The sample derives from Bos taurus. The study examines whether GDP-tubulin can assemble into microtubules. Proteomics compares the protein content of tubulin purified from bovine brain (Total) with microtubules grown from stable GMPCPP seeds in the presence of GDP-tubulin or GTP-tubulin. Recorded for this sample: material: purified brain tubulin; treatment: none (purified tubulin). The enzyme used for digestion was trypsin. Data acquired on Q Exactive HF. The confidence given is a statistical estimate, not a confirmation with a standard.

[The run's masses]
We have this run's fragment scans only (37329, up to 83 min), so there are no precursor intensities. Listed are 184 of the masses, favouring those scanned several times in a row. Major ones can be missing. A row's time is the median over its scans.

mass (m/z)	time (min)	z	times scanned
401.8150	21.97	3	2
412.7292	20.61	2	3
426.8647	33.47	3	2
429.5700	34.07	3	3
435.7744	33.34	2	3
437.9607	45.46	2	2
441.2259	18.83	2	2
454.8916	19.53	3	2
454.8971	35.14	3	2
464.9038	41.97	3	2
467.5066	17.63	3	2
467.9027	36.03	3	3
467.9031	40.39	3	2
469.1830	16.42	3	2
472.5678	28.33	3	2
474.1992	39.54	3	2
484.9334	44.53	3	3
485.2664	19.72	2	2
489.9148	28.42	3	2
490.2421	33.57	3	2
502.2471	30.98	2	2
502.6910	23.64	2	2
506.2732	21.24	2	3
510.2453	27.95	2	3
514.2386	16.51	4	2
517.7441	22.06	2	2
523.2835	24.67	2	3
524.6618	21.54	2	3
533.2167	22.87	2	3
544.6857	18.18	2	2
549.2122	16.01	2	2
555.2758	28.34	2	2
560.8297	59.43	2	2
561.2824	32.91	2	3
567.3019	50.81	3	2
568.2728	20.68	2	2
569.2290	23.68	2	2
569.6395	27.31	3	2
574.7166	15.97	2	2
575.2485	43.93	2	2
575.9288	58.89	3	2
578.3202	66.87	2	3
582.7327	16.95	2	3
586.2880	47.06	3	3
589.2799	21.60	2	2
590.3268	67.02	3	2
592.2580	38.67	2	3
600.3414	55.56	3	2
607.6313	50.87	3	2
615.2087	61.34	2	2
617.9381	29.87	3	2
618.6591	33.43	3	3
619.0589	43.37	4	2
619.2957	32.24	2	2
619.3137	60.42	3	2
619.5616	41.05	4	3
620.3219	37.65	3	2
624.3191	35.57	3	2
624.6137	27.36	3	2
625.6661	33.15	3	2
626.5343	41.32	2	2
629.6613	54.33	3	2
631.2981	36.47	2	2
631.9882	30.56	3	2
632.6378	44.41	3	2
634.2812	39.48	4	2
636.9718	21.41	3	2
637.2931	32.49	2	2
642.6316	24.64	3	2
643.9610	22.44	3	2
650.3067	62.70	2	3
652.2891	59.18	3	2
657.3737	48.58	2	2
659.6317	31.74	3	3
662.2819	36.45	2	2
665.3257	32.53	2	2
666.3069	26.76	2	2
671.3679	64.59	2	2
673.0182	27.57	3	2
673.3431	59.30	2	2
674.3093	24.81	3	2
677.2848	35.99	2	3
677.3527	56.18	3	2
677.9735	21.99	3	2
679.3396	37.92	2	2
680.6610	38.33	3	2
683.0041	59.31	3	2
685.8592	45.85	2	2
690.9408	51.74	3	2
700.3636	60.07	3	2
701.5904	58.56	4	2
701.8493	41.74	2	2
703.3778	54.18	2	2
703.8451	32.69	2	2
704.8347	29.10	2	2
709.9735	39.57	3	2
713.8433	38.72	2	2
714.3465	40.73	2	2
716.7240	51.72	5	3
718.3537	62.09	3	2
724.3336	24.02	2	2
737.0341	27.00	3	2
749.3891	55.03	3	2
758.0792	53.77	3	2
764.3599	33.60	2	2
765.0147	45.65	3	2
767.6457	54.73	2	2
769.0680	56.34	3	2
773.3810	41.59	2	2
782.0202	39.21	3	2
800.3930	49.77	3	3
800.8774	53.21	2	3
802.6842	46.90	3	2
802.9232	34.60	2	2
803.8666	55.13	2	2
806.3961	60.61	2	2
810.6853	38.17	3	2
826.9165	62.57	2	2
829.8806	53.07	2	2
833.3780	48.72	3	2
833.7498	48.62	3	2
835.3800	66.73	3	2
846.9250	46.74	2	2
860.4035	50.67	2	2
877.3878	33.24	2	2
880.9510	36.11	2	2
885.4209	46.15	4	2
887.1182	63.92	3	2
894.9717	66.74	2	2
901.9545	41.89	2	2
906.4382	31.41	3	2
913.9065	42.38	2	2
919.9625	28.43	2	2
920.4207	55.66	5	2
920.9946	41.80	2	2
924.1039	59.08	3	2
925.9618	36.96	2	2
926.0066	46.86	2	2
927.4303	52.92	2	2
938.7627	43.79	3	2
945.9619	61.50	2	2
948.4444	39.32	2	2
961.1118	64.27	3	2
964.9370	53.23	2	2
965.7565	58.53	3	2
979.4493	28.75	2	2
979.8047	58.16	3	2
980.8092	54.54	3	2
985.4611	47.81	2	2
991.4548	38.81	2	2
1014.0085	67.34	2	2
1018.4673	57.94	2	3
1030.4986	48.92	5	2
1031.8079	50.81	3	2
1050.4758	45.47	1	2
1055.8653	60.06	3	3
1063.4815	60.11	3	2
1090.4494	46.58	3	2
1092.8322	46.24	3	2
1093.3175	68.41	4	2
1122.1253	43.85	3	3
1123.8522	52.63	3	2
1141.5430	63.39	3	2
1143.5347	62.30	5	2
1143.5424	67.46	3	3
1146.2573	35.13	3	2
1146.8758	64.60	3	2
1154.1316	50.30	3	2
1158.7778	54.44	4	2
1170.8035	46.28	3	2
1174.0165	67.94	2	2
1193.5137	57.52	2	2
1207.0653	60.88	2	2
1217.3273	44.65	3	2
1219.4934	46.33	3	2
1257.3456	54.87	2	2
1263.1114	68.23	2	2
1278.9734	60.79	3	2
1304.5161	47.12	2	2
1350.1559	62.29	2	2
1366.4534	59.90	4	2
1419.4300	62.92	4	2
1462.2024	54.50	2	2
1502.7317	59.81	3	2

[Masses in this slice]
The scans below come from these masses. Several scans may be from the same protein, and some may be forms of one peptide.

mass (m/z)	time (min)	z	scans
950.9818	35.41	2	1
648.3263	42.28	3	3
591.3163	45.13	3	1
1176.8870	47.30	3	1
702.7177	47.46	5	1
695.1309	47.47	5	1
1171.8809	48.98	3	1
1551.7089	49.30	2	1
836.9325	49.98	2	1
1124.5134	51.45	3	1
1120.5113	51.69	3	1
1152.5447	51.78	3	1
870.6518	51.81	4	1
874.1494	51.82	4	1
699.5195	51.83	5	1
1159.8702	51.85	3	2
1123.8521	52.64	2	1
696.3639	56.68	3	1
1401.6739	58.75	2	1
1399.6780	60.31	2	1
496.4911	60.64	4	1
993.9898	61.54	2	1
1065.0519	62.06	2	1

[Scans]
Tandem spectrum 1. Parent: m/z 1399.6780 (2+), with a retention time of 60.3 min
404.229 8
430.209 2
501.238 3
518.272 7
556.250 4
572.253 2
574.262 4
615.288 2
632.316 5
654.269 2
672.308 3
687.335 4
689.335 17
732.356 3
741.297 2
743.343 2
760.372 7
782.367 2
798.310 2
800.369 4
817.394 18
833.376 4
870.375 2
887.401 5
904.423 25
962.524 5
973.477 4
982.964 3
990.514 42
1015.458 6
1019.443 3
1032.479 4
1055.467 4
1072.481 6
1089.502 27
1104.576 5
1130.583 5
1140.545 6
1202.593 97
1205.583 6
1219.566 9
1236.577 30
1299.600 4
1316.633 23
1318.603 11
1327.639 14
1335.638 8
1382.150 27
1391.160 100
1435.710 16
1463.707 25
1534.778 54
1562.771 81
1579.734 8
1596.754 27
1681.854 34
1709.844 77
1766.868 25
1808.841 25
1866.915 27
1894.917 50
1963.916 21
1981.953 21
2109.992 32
Interpreted peaks: y_3 at 404.229 | internal-PFGQ at 430.209 | y_4-NH3 at 501.238 | y_4 at 518.272 | b_6-H2O at 556.250 | b_6 at 574.262 | y_5-NH3 at 615.288 | y_5 at 632.316 | y_6-NH3 at 672.308 | b_7 at 687.335 | y_6 at 689.335 | b_13 2+ at 732.356 | y_7-NH3 at 743.343 | y_7 at 760.372 | y_8-NH3 at 800.369 | y_8 at 817.394 | y_9-NH3 at 887.401 | y_9 at 904.423 | a_9 at 962.524 | b_9-NH3 at 973.477 | y_18 2+ at 982.964 | b_9 at 990.514 | y_10-NH3 at 1015.458 | y_10 at 1032.479 | y_11-NH3 at 1072.481 | y_11 at 1089.502 | b_11 at 1202.593 | y_22 2+ at 1205.583 | y_12 at 1236.577 | b_12-NH3 at 1299.600 | b_12 at 1316.633 | y_13-NH3 at 1318.603 | y_24 2+ at 1327.639 | y_13 at 1335.638 | p-NH3 2+ at 1391.160 | a_13 at 1435.710 | b_13 at 1463.707 | a_14 at 1534.778 | b_14 at 1562.771 | y_15-NH3 at 1579.734 | y_15 at 1596.754 | a_15 at 1681.854 | b_15 at 1709.844 | b_16 at 1766.868 | y_17 at 1808.841 | a_17 at 1866.915 | b_17 at 1894.917 | b_18-H2O at 1963.916 | b_18 at 1981.953 | b_20 at 2109.992
Match: SGPFGQIFRPDNFVFGQSGAGNNWAK
P(correct): 0.99

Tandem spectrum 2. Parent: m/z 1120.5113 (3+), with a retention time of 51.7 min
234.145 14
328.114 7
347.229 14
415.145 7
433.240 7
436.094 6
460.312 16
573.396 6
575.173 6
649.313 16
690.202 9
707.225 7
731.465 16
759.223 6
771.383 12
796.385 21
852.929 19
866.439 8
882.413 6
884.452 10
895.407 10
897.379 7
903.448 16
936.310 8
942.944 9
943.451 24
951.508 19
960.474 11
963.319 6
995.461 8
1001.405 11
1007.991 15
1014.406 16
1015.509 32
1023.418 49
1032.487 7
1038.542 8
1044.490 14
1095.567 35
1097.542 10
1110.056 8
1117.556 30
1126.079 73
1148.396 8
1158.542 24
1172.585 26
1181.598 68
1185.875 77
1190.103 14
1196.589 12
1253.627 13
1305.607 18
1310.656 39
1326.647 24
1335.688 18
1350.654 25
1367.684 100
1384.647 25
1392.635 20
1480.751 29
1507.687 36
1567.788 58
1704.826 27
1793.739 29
Interpreted peaks: y_2 at 234.145 | b_3-H2O at 328.114 | y_3 at 347.229 | b_4-H2O at 415.145 | internal-C[Carbamidomethyl]DC[Carbamidomethyl] at 436.094 | y_4 at 460.312 | y_5 at 573.396 | b_5-H2O at 575.173 | b_6-H2O at 690.202 | y_7 at 731.465 | y_18 2+ at 852.929 | y_19 2+ at 903.448 | y_9 at 951.508 | b_8-H2O at 963.319 | y_21-NH3 2+ at 1015.509 | y_10 at 1038.542 | y_11 at 1095.567 | y_22 2+ at 1097.542 | y_23-NH3 2+ at 1117.556 | y_23 2+ at 1126.079 | b_10-H2O at 1148.396 | y_24-NH3 2+ at 1181.598 | y_24 2+ at 1190.103 | y_13 at 1253.627 | y_14 at 1310.656 | y_26 2+ at 1326.647 | y_15-NH3 at 1350.654 | y_15 at 1367.684 | y_16 at 1480.751 | y_29 2+ at 1507.687 | y_17 at 1567.788 | y_18 at 1704.826
Match: ESESC[Carbamidomethyl]DC[Carbamidomethyl]LQGFQLTHSLGGGTGSGM[Dioxidation]GTLLISK
P(correct): 0.90

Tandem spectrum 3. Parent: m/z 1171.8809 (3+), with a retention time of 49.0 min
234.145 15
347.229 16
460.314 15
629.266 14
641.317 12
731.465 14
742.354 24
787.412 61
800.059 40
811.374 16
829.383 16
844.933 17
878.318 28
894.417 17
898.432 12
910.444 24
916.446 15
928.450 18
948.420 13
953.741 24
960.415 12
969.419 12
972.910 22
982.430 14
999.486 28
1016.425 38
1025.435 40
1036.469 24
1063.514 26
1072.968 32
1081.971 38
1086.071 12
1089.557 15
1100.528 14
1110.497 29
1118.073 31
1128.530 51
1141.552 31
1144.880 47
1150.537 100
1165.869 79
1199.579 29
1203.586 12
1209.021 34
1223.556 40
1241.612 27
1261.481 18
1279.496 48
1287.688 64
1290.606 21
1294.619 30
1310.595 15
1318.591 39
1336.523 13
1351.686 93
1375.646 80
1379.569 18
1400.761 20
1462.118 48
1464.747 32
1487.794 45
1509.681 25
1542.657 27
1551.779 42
Interpreted peaks: y_2 at 234.145 | y_3 at 347.229 | y_4 at 460.314 | y_7 at 731.465 | y_18 2+ at 844.933 | b_7 at 878.318 | b_16-H2O 2+ at 972.910 | b_17-H2O 2+ at 1016.425 | b_17 2+ at 1025.435 | b_18-H2O 2+ at 1072.968 | b_18 2+ at 1081.971 | y_23-CH4SO 2+ at 1086.071 | y_22 2+ at 1089.557 | b_19 2+ at 1110.497 | y_23 2+ at 1118.073 | p-H2O 3+ at 1165.869 | b_22-H2O 2+ at 1209.021 | b_10-H2O at 1261.481 | b_10 at 1279.496 | y_15-CH4SO at 1287.688 | b_11 at 1336.523 | y_15 at 1351.686 | b_28-H2O 2+ at 1462.118 | y_17 at 1551.779
Match: [Acetyl]-KESESC[Carbamidomethyl]DC[Carbamidomethyl]LQGFQLTHSLGGGTGSGM[Oxidation]GTLLISK
P(correct): 0.35

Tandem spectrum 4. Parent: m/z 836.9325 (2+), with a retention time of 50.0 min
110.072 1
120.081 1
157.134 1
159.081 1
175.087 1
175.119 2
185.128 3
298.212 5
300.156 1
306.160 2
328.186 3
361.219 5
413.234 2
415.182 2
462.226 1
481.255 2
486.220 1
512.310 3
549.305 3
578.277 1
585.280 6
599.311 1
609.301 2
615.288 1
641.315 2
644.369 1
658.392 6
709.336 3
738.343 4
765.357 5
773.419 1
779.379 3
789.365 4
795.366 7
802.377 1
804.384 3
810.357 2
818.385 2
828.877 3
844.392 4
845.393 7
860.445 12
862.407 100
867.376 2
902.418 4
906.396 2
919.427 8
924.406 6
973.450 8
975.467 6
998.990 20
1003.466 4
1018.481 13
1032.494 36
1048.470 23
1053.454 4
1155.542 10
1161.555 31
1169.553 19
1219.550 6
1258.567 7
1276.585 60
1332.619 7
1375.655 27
Interpreted peaks: a_2 at 157.134 | y_1 at 175.119 | b_2 at 185.128 | b_3 at 298.212 | internal-LE[Carbamidomethyl] at 300.156 | internal-LVD at 328.186 | y_3 at 361.219 | internal-DLE[Carbamidomethyl] at 415.182 | b_5 at 512.310 | y_7 at 765.357 | y_8-H2O at 844.392 | y_8 at 862.407 | y_9 at 1048.470 | y_10 at 1161.555 | y_11-H2O at 1258.567 | y_11 at 1276.585 | y_12 at 1375.655
Match: AILVDLE[Carbamidomethyl]PGTMDSVR
P(correct): 0.75

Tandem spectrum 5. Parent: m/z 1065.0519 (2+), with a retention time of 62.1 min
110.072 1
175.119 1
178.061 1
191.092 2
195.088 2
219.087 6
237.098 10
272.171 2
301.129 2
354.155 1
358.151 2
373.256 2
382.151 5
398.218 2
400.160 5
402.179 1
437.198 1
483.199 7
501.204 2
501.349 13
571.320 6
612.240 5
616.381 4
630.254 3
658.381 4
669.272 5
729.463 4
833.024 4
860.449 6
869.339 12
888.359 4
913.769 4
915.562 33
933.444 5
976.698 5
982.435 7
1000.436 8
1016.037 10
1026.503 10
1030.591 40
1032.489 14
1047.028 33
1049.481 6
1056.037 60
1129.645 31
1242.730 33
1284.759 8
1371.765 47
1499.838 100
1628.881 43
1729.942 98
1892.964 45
Interpreted peaks: imm. H at 110.072 | b_2-H2O at 219.087 | b_2 at 237.098 | internal-HY at 301.129 | b_3-H2O at 382.151 | b_3 at 400.160 | internal-HYT at 402.179 | b_4-H2O at 483.199 | b_4 at 501.204 | y_4 at 501.349 | b_5-H2O at 612.240 | y_5 at 616.381 | b_5 at 630.254 | b_6-H2O at 669.272 | y_6 at 729.463 | b_8-H2O at 869.339 | y_8 at 915.562 | b_9-H2O at 982.435 | b_9 at 1000.436 | y_9 at 1030.591 | p-H2O 2+ at 1056.037 | y_10 at 1129.645 | y_11 at 1242.730 | y_12 at 1371.765 | y_14 at 1499.838 | y_15 at 1628.881 | y_16 at 1729.942 | y_17 at 1892.964
Match: [Acetyl]-GHYTEGAELVDSVLDVVRK
P(correct): 0.85

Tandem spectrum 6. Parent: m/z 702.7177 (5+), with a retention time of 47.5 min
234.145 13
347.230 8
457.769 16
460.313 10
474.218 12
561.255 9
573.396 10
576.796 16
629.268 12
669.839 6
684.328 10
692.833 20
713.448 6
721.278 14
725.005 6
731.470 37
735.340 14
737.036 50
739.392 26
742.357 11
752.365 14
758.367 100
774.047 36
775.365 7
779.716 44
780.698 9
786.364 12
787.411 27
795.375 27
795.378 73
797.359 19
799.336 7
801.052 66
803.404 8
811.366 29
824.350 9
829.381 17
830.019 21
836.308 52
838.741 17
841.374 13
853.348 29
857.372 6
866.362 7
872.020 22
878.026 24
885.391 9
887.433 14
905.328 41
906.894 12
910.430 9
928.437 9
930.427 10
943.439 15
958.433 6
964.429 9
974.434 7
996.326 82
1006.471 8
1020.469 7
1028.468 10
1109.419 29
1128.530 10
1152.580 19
Interpreted peaks: no assignments
Match: unassigned

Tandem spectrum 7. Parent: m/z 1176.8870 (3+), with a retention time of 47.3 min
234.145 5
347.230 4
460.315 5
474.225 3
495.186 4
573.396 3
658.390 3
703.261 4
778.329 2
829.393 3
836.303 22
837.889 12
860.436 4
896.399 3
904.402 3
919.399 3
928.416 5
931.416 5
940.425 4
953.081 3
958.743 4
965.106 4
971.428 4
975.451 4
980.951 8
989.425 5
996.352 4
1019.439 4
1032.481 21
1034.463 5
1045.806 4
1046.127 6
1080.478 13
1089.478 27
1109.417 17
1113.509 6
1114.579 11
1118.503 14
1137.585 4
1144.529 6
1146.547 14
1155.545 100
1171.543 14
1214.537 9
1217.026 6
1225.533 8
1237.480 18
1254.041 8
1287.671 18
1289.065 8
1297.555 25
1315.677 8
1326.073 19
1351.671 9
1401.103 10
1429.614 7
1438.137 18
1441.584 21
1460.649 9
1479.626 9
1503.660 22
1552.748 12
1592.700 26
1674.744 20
Compared with scan 2, the neutral mass is about 169.13 Da heavier. Shared peaks include scan 2's y_2, y_3, y_4 and y_5.
Interpreted peaks: y_2 at 234.145 | y_3 at 347.230 | y_4 at 460.315 | b_4 at 474.225 | y_5 at 573.396 | b_6-H2O at 703.261 | b_7 at 836.303 | b_16 2+ at 989.425 | b_8 at 996.352 | b_18-H2O 2+ at 1080.478 | b_18 2+ at 1089.478 | b_9 at 1109.417 | y_23-H2O 2+ at 1137.585 | p-CH4SO 3+ at 1155.545 | b_22-NH3 2+ at 1217.026 | b_22 2+ at 1225.533 | b_10 at 1237.480 | b_23 2+ at 1254.041 | b_24-NH3 2+ at 1289.065 | b_24 2+ at 1297.555 | b_25 2+ at 1326.073 | y_15 at 1351.671 | b_12 at 1441.584
Match: KESESC[Carbamidomethyl]DC[Carbamidomethyl]LQGFQLTH[Carbamidomethyl]SLGGGTGSGM[Oxidation]GTLLISK
P(correct): 0.70

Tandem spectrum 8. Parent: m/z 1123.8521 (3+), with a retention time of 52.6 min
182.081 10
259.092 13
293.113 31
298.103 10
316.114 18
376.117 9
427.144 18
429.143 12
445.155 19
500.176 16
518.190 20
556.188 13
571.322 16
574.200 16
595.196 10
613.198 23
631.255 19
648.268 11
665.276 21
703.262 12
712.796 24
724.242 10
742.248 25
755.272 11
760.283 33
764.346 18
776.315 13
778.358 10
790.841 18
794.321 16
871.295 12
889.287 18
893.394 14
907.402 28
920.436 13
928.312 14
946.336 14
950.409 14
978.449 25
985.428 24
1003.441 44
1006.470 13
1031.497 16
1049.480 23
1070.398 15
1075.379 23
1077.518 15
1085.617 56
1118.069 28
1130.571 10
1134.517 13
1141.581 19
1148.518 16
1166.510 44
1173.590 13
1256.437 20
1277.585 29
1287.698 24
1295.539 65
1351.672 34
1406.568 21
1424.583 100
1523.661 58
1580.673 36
Interpreted peaks: no assignments
Match: no confident match

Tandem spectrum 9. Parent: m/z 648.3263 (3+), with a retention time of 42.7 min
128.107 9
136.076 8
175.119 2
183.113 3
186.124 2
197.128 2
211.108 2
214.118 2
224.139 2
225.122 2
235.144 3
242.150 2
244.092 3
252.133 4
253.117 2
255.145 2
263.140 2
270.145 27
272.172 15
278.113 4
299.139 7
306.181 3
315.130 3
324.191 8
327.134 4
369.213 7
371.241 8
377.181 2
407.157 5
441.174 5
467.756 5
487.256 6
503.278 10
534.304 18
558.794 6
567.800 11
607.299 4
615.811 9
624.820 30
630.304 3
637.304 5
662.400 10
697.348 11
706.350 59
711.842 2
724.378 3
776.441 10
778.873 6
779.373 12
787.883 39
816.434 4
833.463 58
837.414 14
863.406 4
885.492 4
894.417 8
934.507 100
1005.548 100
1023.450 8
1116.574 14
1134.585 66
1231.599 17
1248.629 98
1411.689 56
Interpreted peaks: a_1 at 128.107 | imm. Y at 136.076 | y_1 at 175.119 | y_3 2+ at 186.124 | internal-VP at 197.128 | internal-NV at 214.118 | internal-VY-CO at 235.144 | a_2 at 242.150 | internal-NE at 244.092 | b_2-H2O at 252.133 | b_2-NH3 at 253.117 | y_2-NH3 at 255.145 | internal-VY at 263.140 | b_2 at 270.145 | y_2 at 272.172 | internal-YN at 278.113 | internal-YY-CO at 299.139 | internal-NEA at 315.130 | internal-YY at 327.134 | b_3 at 369.213 | y_3 at 371.241 | internal-NVY at 377.181 | internal-YNE at 407.157 | internal-YYN at 441.174 | y_8 2+ at 467.756 | y_9 2+ at 503.278 | y_4 at 534.304 | y_10-H2O 2+ at 558.794 | y_10 2+ at 567.800 | y_11-H2O 2+ at 615.811 | y_11 2+ at 624.820 | y_5 at 662.400 | y_12-H2O 2+ at 697.348 | y_12 2+ at 706.350 | y_6 at 776.441 | y_13-H2O 2+ at 778.873 | y_13-NH3 2+ at 779.373 | y_13 2+ at 787.883 | y_7-NH3 at 816.434 | y_7 at 833.463 | y_14 2+ at 837.414 | y_8 at 934.507 | y_9 at 1005.548 | y_10-H2O at 1116.574 | y_10 at 1134.585 | y_11-NH3 at 1231.599 | y_11 at 1248.629 | y_12 at 1411.689
Match: [Acetyl]-INVYYNEATGNKYVPR
P(correct): 0.65

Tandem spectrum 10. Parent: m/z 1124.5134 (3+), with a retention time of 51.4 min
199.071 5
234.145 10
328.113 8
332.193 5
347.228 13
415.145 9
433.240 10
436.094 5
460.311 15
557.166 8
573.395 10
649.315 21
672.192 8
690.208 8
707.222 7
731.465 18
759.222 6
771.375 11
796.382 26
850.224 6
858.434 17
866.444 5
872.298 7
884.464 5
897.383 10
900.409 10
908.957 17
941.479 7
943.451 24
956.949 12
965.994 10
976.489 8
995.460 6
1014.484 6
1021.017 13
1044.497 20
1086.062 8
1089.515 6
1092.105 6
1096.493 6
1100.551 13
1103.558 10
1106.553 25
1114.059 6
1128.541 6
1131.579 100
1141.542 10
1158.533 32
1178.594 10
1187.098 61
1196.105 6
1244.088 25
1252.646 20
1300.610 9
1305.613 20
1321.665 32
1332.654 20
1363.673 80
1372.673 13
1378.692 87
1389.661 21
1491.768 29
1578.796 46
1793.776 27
Interpreted peaks: b_2-H2O at 199.071 | y_2 at 234.145 | b_3-H2O at 328.113 | y_3 at 347.228 | b_4-H2O at 415.145 | internal-C[Carbamidomethyl]DC[Carbamidomethyl] at 436.094 | y_4 at 460.311 | y_5 at 573.395 | b_6-H2O at 690.208 | y_7 at 731.465 | b_7-H2O at 850.224 | y_20 2+ at 965.994 | y_21-H2O 2+ at 1021.017 | y_22 2+ at 1103.558 | y_24-H2O 2+ at 1187.098 | y_24 2+ at 1196.105 | y_25 2+ at 1252.646 | y_26 2+ at 1332.654
Match: ESESC[Carbamidomethyl]DC[Carbamidomethyl]LQGFQLTHSLGGGTGS[Formyl]GM[Oxidation]GTLLISK
P(correct): 0.15
Next best: ESESC[Carbamidomethyl]DC[Carbamidomethyl]LQGFQLTHS[Formyl]LGGGTGSGM[Oxidation]GTLLISK, probability 0.10; ESESC[Carbamidomethyl]DC[Carbamidomethyl]LQGFQLTHSLGGGT[Formyl]GSGM[Oxidation]GTLLISK, probability 0.05; ESESC[Carbamidomethyl]DC[Carbamidomethyl]LQGFQLT[Formyl]HSLGGGTGSGM[Oxidation]GTLLISK, probability 0.05
These differ only in where the modification sits.

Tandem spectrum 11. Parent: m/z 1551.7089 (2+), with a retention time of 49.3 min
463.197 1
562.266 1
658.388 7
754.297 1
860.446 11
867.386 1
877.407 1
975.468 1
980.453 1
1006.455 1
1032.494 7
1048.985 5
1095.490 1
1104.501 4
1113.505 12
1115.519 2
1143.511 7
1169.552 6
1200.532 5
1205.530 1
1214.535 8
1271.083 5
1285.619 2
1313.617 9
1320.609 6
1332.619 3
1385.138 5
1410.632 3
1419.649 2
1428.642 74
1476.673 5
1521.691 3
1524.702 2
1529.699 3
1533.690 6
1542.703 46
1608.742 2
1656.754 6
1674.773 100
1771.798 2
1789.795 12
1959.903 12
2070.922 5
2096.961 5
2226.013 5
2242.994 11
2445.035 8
Interpreted peaks: b_3 at 463.197 | b_4 at 562.266 | y_5 at 658.388 | y_7 at 860.446 | b_7 at 877.407 | y_8 at 975.468 | y_18 2+ at 980.453 | b_8 at 1006.455 | y_9 at 1032.494 | y_19 2+ at 1048.985 | y_20-H2O 2+ at 1104.501 | y_20 2+ at 1113.505 | a_9 at 1115.519 | b_9 at 1143.511 | y_10 at 1169.552 | b_10 at 1200.532 | y_22-H2O 2+ at 1205.530 | y_22 2+ at 1214.535 | y_23 2+ at 1271.083 | a_11 at 1285.619 | b_11 at 1313.617 | y_24 2+ at 1320.609 | y_11 at 1332.619 | y_25 2+ at 1385.138 | b_12-H2O at 1410.632 | y_12 at 1419.649 | b_12 at 1428.642 | y_13 at 1476.673 | p-H2O 2+ at 1542.703 | b_14-H2O at 1608.742 | y_15-H2O at 1656.754 | y_15 at 1674.773 | y_16-H2O at 1771.798 | y_16 at 1789.795 | y_18 at 1959.903 | b_18 at 2070.922 | y_19 at 2096.961 | y_20 at 2226.013 | b_22 at 2445.035
Match: FWEVISDEHGIDPTGSYHGDSDLQLER
P(correct): 0.99

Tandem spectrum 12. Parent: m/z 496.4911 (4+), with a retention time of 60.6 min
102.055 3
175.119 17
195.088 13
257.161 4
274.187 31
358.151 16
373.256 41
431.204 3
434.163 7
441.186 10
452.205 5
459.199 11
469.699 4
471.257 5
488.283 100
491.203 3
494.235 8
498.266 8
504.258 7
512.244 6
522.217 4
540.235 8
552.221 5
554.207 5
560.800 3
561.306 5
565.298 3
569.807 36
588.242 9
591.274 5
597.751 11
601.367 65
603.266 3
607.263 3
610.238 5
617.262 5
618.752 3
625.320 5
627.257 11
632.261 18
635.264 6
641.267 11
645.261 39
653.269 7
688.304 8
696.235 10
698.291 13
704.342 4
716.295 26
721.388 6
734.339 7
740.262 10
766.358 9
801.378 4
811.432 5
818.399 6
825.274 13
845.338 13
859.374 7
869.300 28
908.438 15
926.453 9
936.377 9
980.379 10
Interpreted peaks: imm. E at 102.055 | y_1 at 175.119 | b_2 at 195.088 | y_2-NH3 at 257.161 | y_2 at 274.187 | b_3 at 358.151 | y_3 at 373.256 | a_4 at 431.204 | b_4-H2O at 441.186 | b_4 at 459.199 | y_4-H2O at 494.235 | y_9-H2O 2+ at 504.258 | y_4 at 512.244 | y_10-H2O 2+ at 560.800 | y_10 2+ at 569.807 | b_5 at 588.242 | y_5 at 625.320 | b_6-H2O at 627.257 | b_6 at 645.261 | a_7 at 688.304 | b_7-H2O at 698.291 | b_7 at 716.295 | y_7 at 811.432 | b_8 at 845.338 | y_8-H2O at 908.438 | y_8 at 926.453
Match: GHYTEGAELVDSVLDVVR, carrying an aluminium ion in place of three protons (+23.958 Da) at an undetermined site
P(correct): 0.90

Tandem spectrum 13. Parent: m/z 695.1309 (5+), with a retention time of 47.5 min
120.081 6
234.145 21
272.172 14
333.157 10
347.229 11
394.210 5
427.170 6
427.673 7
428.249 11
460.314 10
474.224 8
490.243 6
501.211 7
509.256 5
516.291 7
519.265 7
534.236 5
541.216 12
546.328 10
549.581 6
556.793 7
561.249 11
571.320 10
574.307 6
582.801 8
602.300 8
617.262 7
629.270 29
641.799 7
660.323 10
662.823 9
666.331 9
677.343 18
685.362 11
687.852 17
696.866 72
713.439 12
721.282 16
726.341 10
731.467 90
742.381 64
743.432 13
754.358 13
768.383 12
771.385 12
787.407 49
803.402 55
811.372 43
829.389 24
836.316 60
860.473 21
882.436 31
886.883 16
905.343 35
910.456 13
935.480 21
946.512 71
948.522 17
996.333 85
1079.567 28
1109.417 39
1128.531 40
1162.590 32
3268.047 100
Compared with scan 2, this peptide measures about 112.11 Da heavier. Recurring here: that scan's y_2, y_3, y_4 and y_7.
Interpreted peaks: imm. F at 120.081 | y_2 at 234.145 | internal-QGF at 333.157 | y_3 at 347.229 | y_4 at 460.314 | b_4 at 474.224 | b_5 at 561.249 | b_6 at 721.282 | y_7 at 731.467 | b_7 at 836.316 | b_8 at 996.333 | y_11 at 1079.567 | b_9 at 1109.417 | y_12-H2O at 1162.590
Match: KESESC[Carbamidomethyl]DC[Carbamidomethyl]LQGFQLTHSLGGGTGSGM[Oxidation]GTLLISK
P(correct): 0.90

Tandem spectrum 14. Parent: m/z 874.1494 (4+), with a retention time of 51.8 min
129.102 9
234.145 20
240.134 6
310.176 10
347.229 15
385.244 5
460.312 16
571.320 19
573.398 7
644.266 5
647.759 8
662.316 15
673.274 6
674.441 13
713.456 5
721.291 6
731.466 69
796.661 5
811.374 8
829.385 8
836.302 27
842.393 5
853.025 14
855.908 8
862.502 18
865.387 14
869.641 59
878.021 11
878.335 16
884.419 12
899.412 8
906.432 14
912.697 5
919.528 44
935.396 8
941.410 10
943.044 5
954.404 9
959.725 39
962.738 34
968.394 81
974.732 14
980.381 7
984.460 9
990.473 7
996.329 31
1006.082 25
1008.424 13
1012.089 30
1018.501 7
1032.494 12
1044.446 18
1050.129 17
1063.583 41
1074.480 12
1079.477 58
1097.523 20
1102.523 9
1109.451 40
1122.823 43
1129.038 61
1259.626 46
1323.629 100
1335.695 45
Interpreted peaks: no assignments
Match: no peptide assigned

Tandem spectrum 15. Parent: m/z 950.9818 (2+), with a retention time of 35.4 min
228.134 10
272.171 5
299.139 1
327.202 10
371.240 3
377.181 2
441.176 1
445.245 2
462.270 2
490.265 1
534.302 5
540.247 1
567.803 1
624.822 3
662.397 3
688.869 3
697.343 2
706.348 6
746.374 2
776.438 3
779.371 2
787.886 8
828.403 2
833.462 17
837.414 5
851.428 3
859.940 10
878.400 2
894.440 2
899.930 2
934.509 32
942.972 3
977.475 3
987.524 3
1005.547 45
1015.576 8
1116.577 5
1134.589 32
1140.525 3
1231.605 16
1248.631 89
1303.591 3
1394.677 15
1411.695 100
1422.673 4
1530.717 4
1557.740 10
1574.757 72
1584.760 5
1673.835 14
Interpreted peaks: b_2 at 228.134 | y_2 at 272.171 | b_3 at 327.202 | y_3 at 371.240 | internal-NVY at 377.181 | internal-YYN at 441.176 | a_4 at 462.270 | b_4 at 490.265 | y_4 at 534.302 | internal-NVYY at 540.247 | y_10 2+ at 567.803 | y_11 2+ at 624.822 | y_5 at 662.397 | y_12-H2O 2+ at 697.343 | y_12 2+ at 706.348 | y_6 at 776.438 | y_13-NH3 2+ at 779.371 | y_13 2+ at 787.886 | y_14-H2O 2+ at 828.403 | y_7 at 833.462 | y_14 2+ at 837.414 | b_7-H2O at 878.400 | y_15 2+ at 894.440 | y_8 at 934.509 | y_9 at 1005.547 | y_10-H2O at 1116.577 | y_10 at 1134.589 | y_11-NH3 at 1231.605 | y_11 at 1248.631 | y_12-NH3 at 1394.677 | y_12 at 1411.695 | b_13 at 1530.717 | y_13-NH3 at 1557.740 | y_13 at 1574.757 | y_14 at 1673.835
Match: INVYYNEATGNKYVPR
P(correct): 0.99

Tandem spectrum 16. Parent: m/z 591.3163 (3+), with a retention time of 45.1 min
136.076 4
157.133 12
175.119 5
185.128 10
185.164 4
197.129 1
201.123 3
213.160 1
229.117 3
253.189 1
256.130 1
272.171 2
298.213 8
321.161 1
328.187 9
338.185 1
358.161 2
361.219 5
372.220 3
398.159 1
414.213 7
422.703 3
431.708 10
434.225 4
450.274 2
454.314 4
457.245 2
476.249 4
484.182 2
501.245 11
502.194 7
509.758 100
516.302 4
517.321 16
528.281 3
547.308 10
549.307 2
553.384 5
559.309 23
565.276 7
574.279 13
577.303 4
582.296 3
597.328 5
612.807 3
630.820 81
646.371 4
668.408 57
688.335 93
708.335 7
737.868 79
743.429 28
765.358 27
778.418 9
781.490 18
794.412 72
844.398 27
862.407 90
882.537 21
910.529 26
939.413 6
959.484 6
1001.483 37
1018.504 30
Interpreted peaks: no assignments
Match: no peptide assigned

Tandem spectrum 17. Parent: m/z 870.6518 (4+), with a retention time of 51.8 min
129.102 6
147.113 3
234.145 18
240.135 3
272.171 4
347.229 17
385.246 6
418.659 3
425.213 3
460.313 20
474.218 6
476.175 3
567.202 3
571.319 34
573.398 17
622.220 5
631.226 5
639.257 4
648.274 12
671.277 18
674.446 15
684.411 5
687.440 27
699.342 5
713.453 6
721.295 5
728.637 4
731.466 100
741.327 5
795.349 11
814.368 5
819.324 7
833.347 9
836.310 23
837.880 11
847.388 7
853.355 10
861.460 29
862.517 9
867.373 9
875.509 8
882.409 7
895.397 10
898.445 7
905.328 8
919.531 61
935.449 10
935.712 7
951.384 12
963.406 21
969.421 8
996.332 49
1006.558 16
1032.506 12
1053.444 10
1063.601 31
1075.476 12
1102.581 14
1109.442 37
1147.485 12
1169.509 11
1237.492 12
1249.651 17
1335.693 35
Interpreted peaks: no assignments
Match: unknown

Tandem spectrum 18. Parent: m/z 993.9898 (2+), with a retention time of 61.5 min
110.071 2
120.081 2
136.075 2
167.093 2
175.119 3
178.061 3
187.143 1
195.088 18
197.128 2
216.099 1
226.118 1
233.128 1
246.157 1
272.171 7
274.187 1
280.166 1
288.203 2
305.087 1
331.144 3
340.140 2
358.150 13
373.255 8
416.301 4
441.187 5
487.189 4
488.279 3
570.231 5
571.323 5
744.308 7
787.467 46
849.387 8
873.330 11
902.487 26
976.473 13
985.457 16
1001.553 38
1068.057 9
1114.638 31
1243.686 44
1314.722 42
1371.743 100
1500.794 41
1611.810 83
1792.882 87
Relative to scan 12, the neutral mass is about 4.03 Da heavier. The peaks in common include that scan's b_2, b_3, y_1, y_2 and y_3.
Interpreted peaks: imm. H at 110.071 | imm. Y at 136.075 | a_2 at 167.093 | y_1 at 175.119 | b_2 at 195.088 | y_2 at 274.187 | b_3-H2O at 340.140 | b_3 at 358.150 | y_3 at 373.255 | b_4 at 487.189 | y_4 at 488.279 | b_7 at 744.308 | y_7 at 787.467 | b_8 at 873.330 | y_8 at 902.487 | y_9 at 1001.553 | y_10 at 1114.638 | y_11 at 1243.686 | y_12 at 1314.722 | y_13 at 1371.743 | y_14 at 1500.794 | y_15-H2O at 1611.810 | y_16 at 1792.882
Match: GHYT[Formyl]EGAELVDSVLDVVR
P(correct): 0.90

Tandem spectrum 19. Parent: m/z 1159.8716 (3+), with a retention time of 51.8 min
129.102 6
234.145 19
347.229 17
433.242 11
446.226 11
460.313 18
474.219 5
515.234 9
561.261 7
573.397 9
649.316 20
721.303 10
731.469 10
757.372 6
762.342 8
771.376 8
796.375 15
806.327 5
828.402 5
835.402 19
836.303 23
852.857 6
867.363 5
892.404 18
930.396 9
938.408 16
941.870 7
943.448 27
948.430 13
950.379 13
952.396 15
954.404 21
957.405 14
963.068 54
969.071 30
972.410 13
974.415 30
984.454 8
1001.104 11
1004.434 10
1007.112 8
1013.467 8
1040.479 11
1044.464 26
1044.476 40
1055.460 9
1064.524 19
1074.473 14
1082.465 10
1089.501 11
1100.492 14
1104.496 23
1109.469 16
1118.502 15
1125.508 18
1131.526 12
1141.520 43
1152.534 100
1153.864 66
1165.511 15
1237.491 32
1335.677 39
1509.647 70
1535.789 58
Interpreted peaks: no assignments
Match: no reliable match

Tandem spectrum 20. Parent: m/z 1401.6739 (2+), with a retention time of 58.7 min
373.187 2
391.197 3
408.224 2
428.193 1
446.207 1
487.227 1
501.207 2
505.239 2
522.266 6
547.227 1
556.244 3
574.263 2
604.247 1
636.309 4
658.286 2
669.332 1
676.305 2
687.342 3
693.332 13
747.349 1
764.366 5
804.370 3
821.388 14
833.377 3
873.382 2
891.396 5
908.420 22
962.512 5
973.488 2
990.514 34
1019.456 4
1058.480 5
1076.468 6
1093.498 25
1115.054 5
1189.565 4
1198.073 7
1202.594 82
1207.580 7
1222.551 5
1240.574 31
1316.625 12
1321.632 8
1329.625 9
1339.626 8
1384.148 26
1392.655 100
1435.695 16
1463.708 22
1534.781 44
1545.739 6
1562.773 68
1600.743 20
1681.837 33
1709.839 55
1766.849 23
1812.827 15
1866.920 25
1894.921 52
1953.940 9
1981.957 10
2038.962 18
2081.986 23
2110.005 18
Compared with scan 1, this peptide measures about 3.99 Da heavier. Recurring here: scan 1's b_12, b_13, b_14, b_15, b_16, b_17, b_18 and b_20. Moved by the same mass: scan 1's y_3 to 408.224, y_4 to 522.266, y_5 to 636.309, y_6 to 693.332, y_7 to 764.366.
Interpreted peaks: y_3-NH3 at 391.197 | y_3 at 408.224 | b_5-H2O at 428.193 | b_5 at 446.207 | y_4-NH3 at 505.239 | y_4 at 522.266 | b_6-H2O at 556.244 | b_6 at 574.263 | y_5 at 636.309 | b_7-H2O at 669.332 | y_6-NH3 at 676.305 | b_7 at 687.342 | y_6 at 693.332 | y_7-NH3 at 747.349 | y_7 at 764.366 | y_8-NH3 at 804.370 | y_8 at 821.388 | y_9-NH3 at 891.396 | y_9 at 908.420 | b_9-NH3 at 973.488 | b_9 at 990.514 | y_10-NH3 at 1019.456 | y_11-NH3 at 1076.468 | y_11 at 1093.498 | y_20 2+ at 1115.054 | b_23-NH3 2+ at 1189.565 | b_23 2+ at 1198.073 | b_11 at 1202.594 | y_22 2+ at 1207.580 | y_12-H2O at 1222.551 | y_12 at 1240.574 | b_12 at 1316.625 | y_13-H2O at 1321.632 | y_24 2+ at 1329.625 | y_13 at 1339.626 | p-H2O 2+ at 1392.655 | b_13 at 1463.708 | a_14 at 1534.781 | b_14-NH3 at 1545.739 | b_14 at 1562.773 | y_15 at 1600.743 | a_15 at 1681.837 | b_15 at 1709.839 | b_16 at 1766.849 | y_17 at 1812.827 | a_17 at 1866.920 | b_17 at 1894.921 | b_18 at 1981.957 | b_19 at 2038.962 | b_20 at 2110.005
Match: SGPFGQIFRPDNFVFGQSGAGNNW[Trp->Kynurenin]AK
P(correct): 0.90

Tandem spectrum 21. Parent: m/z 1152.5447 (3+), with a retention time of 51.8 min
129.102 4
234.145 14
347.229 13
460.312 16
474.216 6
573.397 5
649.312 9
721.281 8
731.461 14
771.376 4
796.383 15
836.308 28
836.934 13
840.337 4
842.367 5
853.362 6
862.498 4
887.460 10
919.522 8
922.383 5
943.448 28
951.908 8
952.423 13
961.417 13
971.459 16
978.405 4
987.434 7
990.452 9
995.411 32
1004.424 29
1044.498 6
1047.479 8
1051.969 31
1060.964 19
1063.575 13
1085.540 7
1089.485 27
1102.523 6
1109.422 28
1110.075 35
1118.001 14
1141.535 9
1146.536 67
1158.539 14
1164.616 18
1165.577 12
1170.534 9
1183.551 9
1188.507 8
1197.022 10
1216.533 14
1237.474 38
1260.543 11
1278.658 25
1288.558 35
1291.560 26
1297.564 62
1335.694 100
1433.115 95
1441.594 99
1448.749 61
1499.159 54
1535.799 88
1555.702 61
Compared with scan 13, this peptide measures about 16.01 Da lighter. Shared peaks include scan 13's b_4, b_6, b_7, b_9, y_2, y_3, y_4 and y_7. Moved by the same mass: scan 13's y_11 to 1063.575.
Interpreted peaks: y_1-H2O at 129.102 | y_2 at 234.145 | y_3 at 347.229 | y_4 at 460.312 | b_4 at 474.216 | y_5 at 573.397 | b_6 at 721.281 | y_7 at 731.461 | b_7 at 836.308 | y_18 2+ at 836.934 | y_8 at 862.498 | y_19 2+ at 887.460 | y_9 at 919.522 | b_16-H2O 2+ at 951.908 | b_17-H2O 2+ at 995.411 | b_17 2+ at 1004.424 | b_18-H2O 2+ at 1051.969 | b_18 2+ at 1060.964 | y_11 at 1063.575 | b_19 2+ at 1089.485 | b_9 at 1109.422 | y_23 2+ at 1110.075 | b_20 2+ at 1118.001 | p-H2O 3+ at 1146.536 | y_12 at 1164.616 | y_24-NH3 2+ at 1165.577 | b_22-NH3 2+ at 1188.507 | b_22 2+ at 1197.022 | b_23-H2O 2+ at 1216.533 | b_10 at 1237.474 | b_24-NH3 2+ at 1260.543 | y_14 at 1278.658 | b_25-H2O 2+ at 1288.558 | b_25 2+ at 1297.564 | y_15 at 1335.694 | b_28-H2O 2+ at 1433.115 | b_12 at 1441.594 | y_16 at 1448.749 | y_17 at 1535.799
Match: KESESC[Carbamidomethyl]DC[Carbamidomethyl]LQGFQLTHSLGGGTGSGMGTLLISK
P(correct): 0.99

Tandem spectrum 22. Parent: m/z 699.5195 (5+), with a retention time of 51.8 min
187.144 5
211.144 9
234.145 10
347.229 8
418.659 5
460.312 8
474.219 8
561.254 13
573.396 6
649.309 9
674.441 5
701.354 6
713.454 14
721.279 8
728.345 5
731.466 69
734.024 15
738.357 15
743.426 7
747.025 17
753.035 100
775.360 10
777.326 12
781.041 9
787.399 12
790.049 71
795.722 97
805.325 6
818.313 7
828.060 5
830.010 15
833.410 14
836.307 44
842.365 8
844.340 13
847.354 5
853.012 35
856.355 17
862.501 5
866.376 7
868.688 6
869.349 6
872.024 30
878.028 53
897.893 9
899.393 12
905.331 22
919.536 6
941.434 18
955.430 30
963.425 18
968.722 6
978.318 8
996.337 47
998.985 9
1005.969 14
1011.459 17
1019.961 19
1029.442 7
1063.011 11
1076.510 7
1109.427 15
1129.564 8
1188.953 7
Interpreted peaks: no assignments
Match: no peptide assigned

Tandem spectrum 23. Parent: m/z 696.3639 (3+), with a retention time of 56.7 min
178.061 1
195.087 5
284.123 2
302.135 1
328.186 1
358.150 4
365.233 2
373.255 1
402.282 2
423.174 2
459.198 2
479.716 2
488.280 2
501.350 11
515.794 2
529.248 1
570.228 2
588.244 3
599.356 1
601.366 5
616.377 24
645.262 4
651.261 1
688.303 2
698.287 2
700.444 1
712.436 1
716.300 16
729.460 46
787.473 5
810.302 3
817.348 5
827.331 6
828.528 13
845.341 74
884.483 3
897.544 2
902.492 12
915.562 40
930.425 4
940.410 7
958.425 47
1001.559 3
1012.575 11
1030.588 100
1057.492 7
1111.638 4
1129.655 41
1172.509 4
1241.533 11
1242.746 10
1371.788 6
Compared with scan 5, the neutral mass is about 42.02 Da lighter. Recurring here: that scan's y_4, y_5, y_6, y_8, y_9, y_10, y_11 and y_12. Moved by the same mass: scan 5's b_3 to 358.150, b_5 to 588.244, b_9 to 958.425.
Interpreted peaks: b_2 at 195.087 | internal-VDS-H2O at 284.123 | internal-VDS at 302.135 | internal-LVD at 328.186 | b_3 at 358.150 | y_6 2+ at 365.233 | y_3 at 402.282 | b_8 2+ at 423.174 | b_4 at 459.198 | b_9 2+ at 479.716 | y_4 at 501.350 | y_9 2+ at 515.794 | b_10 2+ at 529.248 | b_5-H2O at 570.228 | b_5 at 588.244 | y_5-NH3 at 599.356 | y_5 at 616.377 | b_6 at 645.262 | a_7 at 688.303 | b_7-H2O at 698.287 | y_6-NH3 at 712.436 | b_7 at 716.300 | y_6 at 729.460 | a_8 at 817.348 | b_8-H2O at 827.331 | y_7 at 828.528 | b_8 at 845.341 | y_8-H2O at 897.544 | y_8 at 915.562 | a_9 at 930.425 | b_9-H2O at 940.410 | b_9 at 958.425 | y_9-H2O at 1012.575 | y_9 at 1030.588 | b_10 at 1057.492 | y_10-H2O at 1111.638 | y_10 at 1129.655 | b_12-H2O at 1241.533 | y_11 at 1242.746 | y_12 at 1371.788
Match: GHYTEGAELVDSVLDVVRK
P(correct): 0.98

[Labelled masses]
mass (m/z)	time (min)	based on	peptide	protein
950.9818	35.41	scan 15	INVYYNEATGNKYVPR	TUBB2B
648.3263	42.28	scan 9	[Acetyl]-INVYYNEATGNKYVPR (uncertain)	TUBB2B, if the peptide is right
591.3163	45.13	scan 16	not assigned	-
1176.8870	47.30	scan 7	KESESC[Carbamidomethyl]DC[Carbamidomethyl]LQGFQLTH[Carbamidomethyl]SLGGGTGSGM[Oxidation]GTLLISK (uncertain)	TUBB2B, if the peptide is right
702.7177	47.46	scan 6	not assigned	-
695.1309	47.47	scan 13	KESESC[Carbamidomethyl]DC[Carbamidomethyl]LQGFQLTHSLGGGTGSGM[Oxidation]GTLLISK	TUBB2B
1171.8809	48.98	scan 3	[Acetyl]-KESESC[Carbamidomethyl]DC[Carbamidomethyl]LQGFQLTHSLGGGTGSGM[Oxidation]GTLLISK (only a guess)	TUBB2B, if the peptide is right
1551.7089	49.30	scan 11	FWEVISDEHGIDPTGSYHGDSDLQLER	TUBB2B
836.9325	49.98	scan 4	AILVDLE[Carbamidomethyl]PGTMDSVR (uncertain)	TUBB2B (or a close relative), if the peptide is right
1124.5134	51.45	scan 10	ESESC[Carbamidomethyl]DC[Carbamidomethyl]LQGFQLTHSLGGGTGS[Formyl]GM[Oxidation]GTLLISK (only a guess)	TUBB2B, if the peptide is right
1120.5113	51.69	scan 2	ESESC[Carbamidomethyl]DC[Carbamidomethyl]LQGFQLTHSLGGGTGSGM[Dioxidation]GTLLISK	TUBB2B
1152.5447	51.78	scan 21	KESESC[Carbamidomethyl]DC[Carbamidomethyl]LQGFQLTHSLGGGTGSGMGTLLISK	TUBB2B
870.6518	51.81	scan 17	not assigned	-
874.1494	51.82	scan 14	not assigned	-
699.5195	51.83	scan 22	not assigned	-
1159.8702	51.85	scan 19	not assigned	-
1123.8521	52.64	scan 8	not assigned	-
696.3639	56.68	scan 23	GHYTEGAELVDSVLDVVRK	TUBB2B (or a close relative)
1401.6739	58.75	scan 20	SGPFGQIFRPDNFVFGQSGAGNNW[Trp->Kynurenin]AK	TUBB2B (or a close relative)
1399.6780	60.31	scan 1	SGPFGQIFRPDNFVFGQSGAGNNWAK	TUBB2B (or a close relative)
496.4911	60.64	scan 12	GHYTEGAELVDSVLDVVR, carrying an aluminium ion in place of three protons (+23.958 Da) at an undetermined site	TUBB2B (or a close relative)
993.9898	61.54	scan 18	GHYT[Formyl]EGAELVDSVLDVVR	TUBB2B (or a close relative)
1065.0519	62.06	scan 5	[Acetyl]-GHYTEGAELVDSVLDVVRK	TUBB2B (or a close relative)

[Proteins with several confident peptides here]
- Scans 1, 2, 5, 11, 12, 13, 15, 18, 20, 21 and 23: 7 peptides of Tubulin beta-2B chain (TUBB2B, Q6B856). These scans cover residues 20-62 and 78-154 of its 445 residues. 3 of the peptides could also come from a close relative. Scans 3, 4, 7, 9 and 10 may belong here too.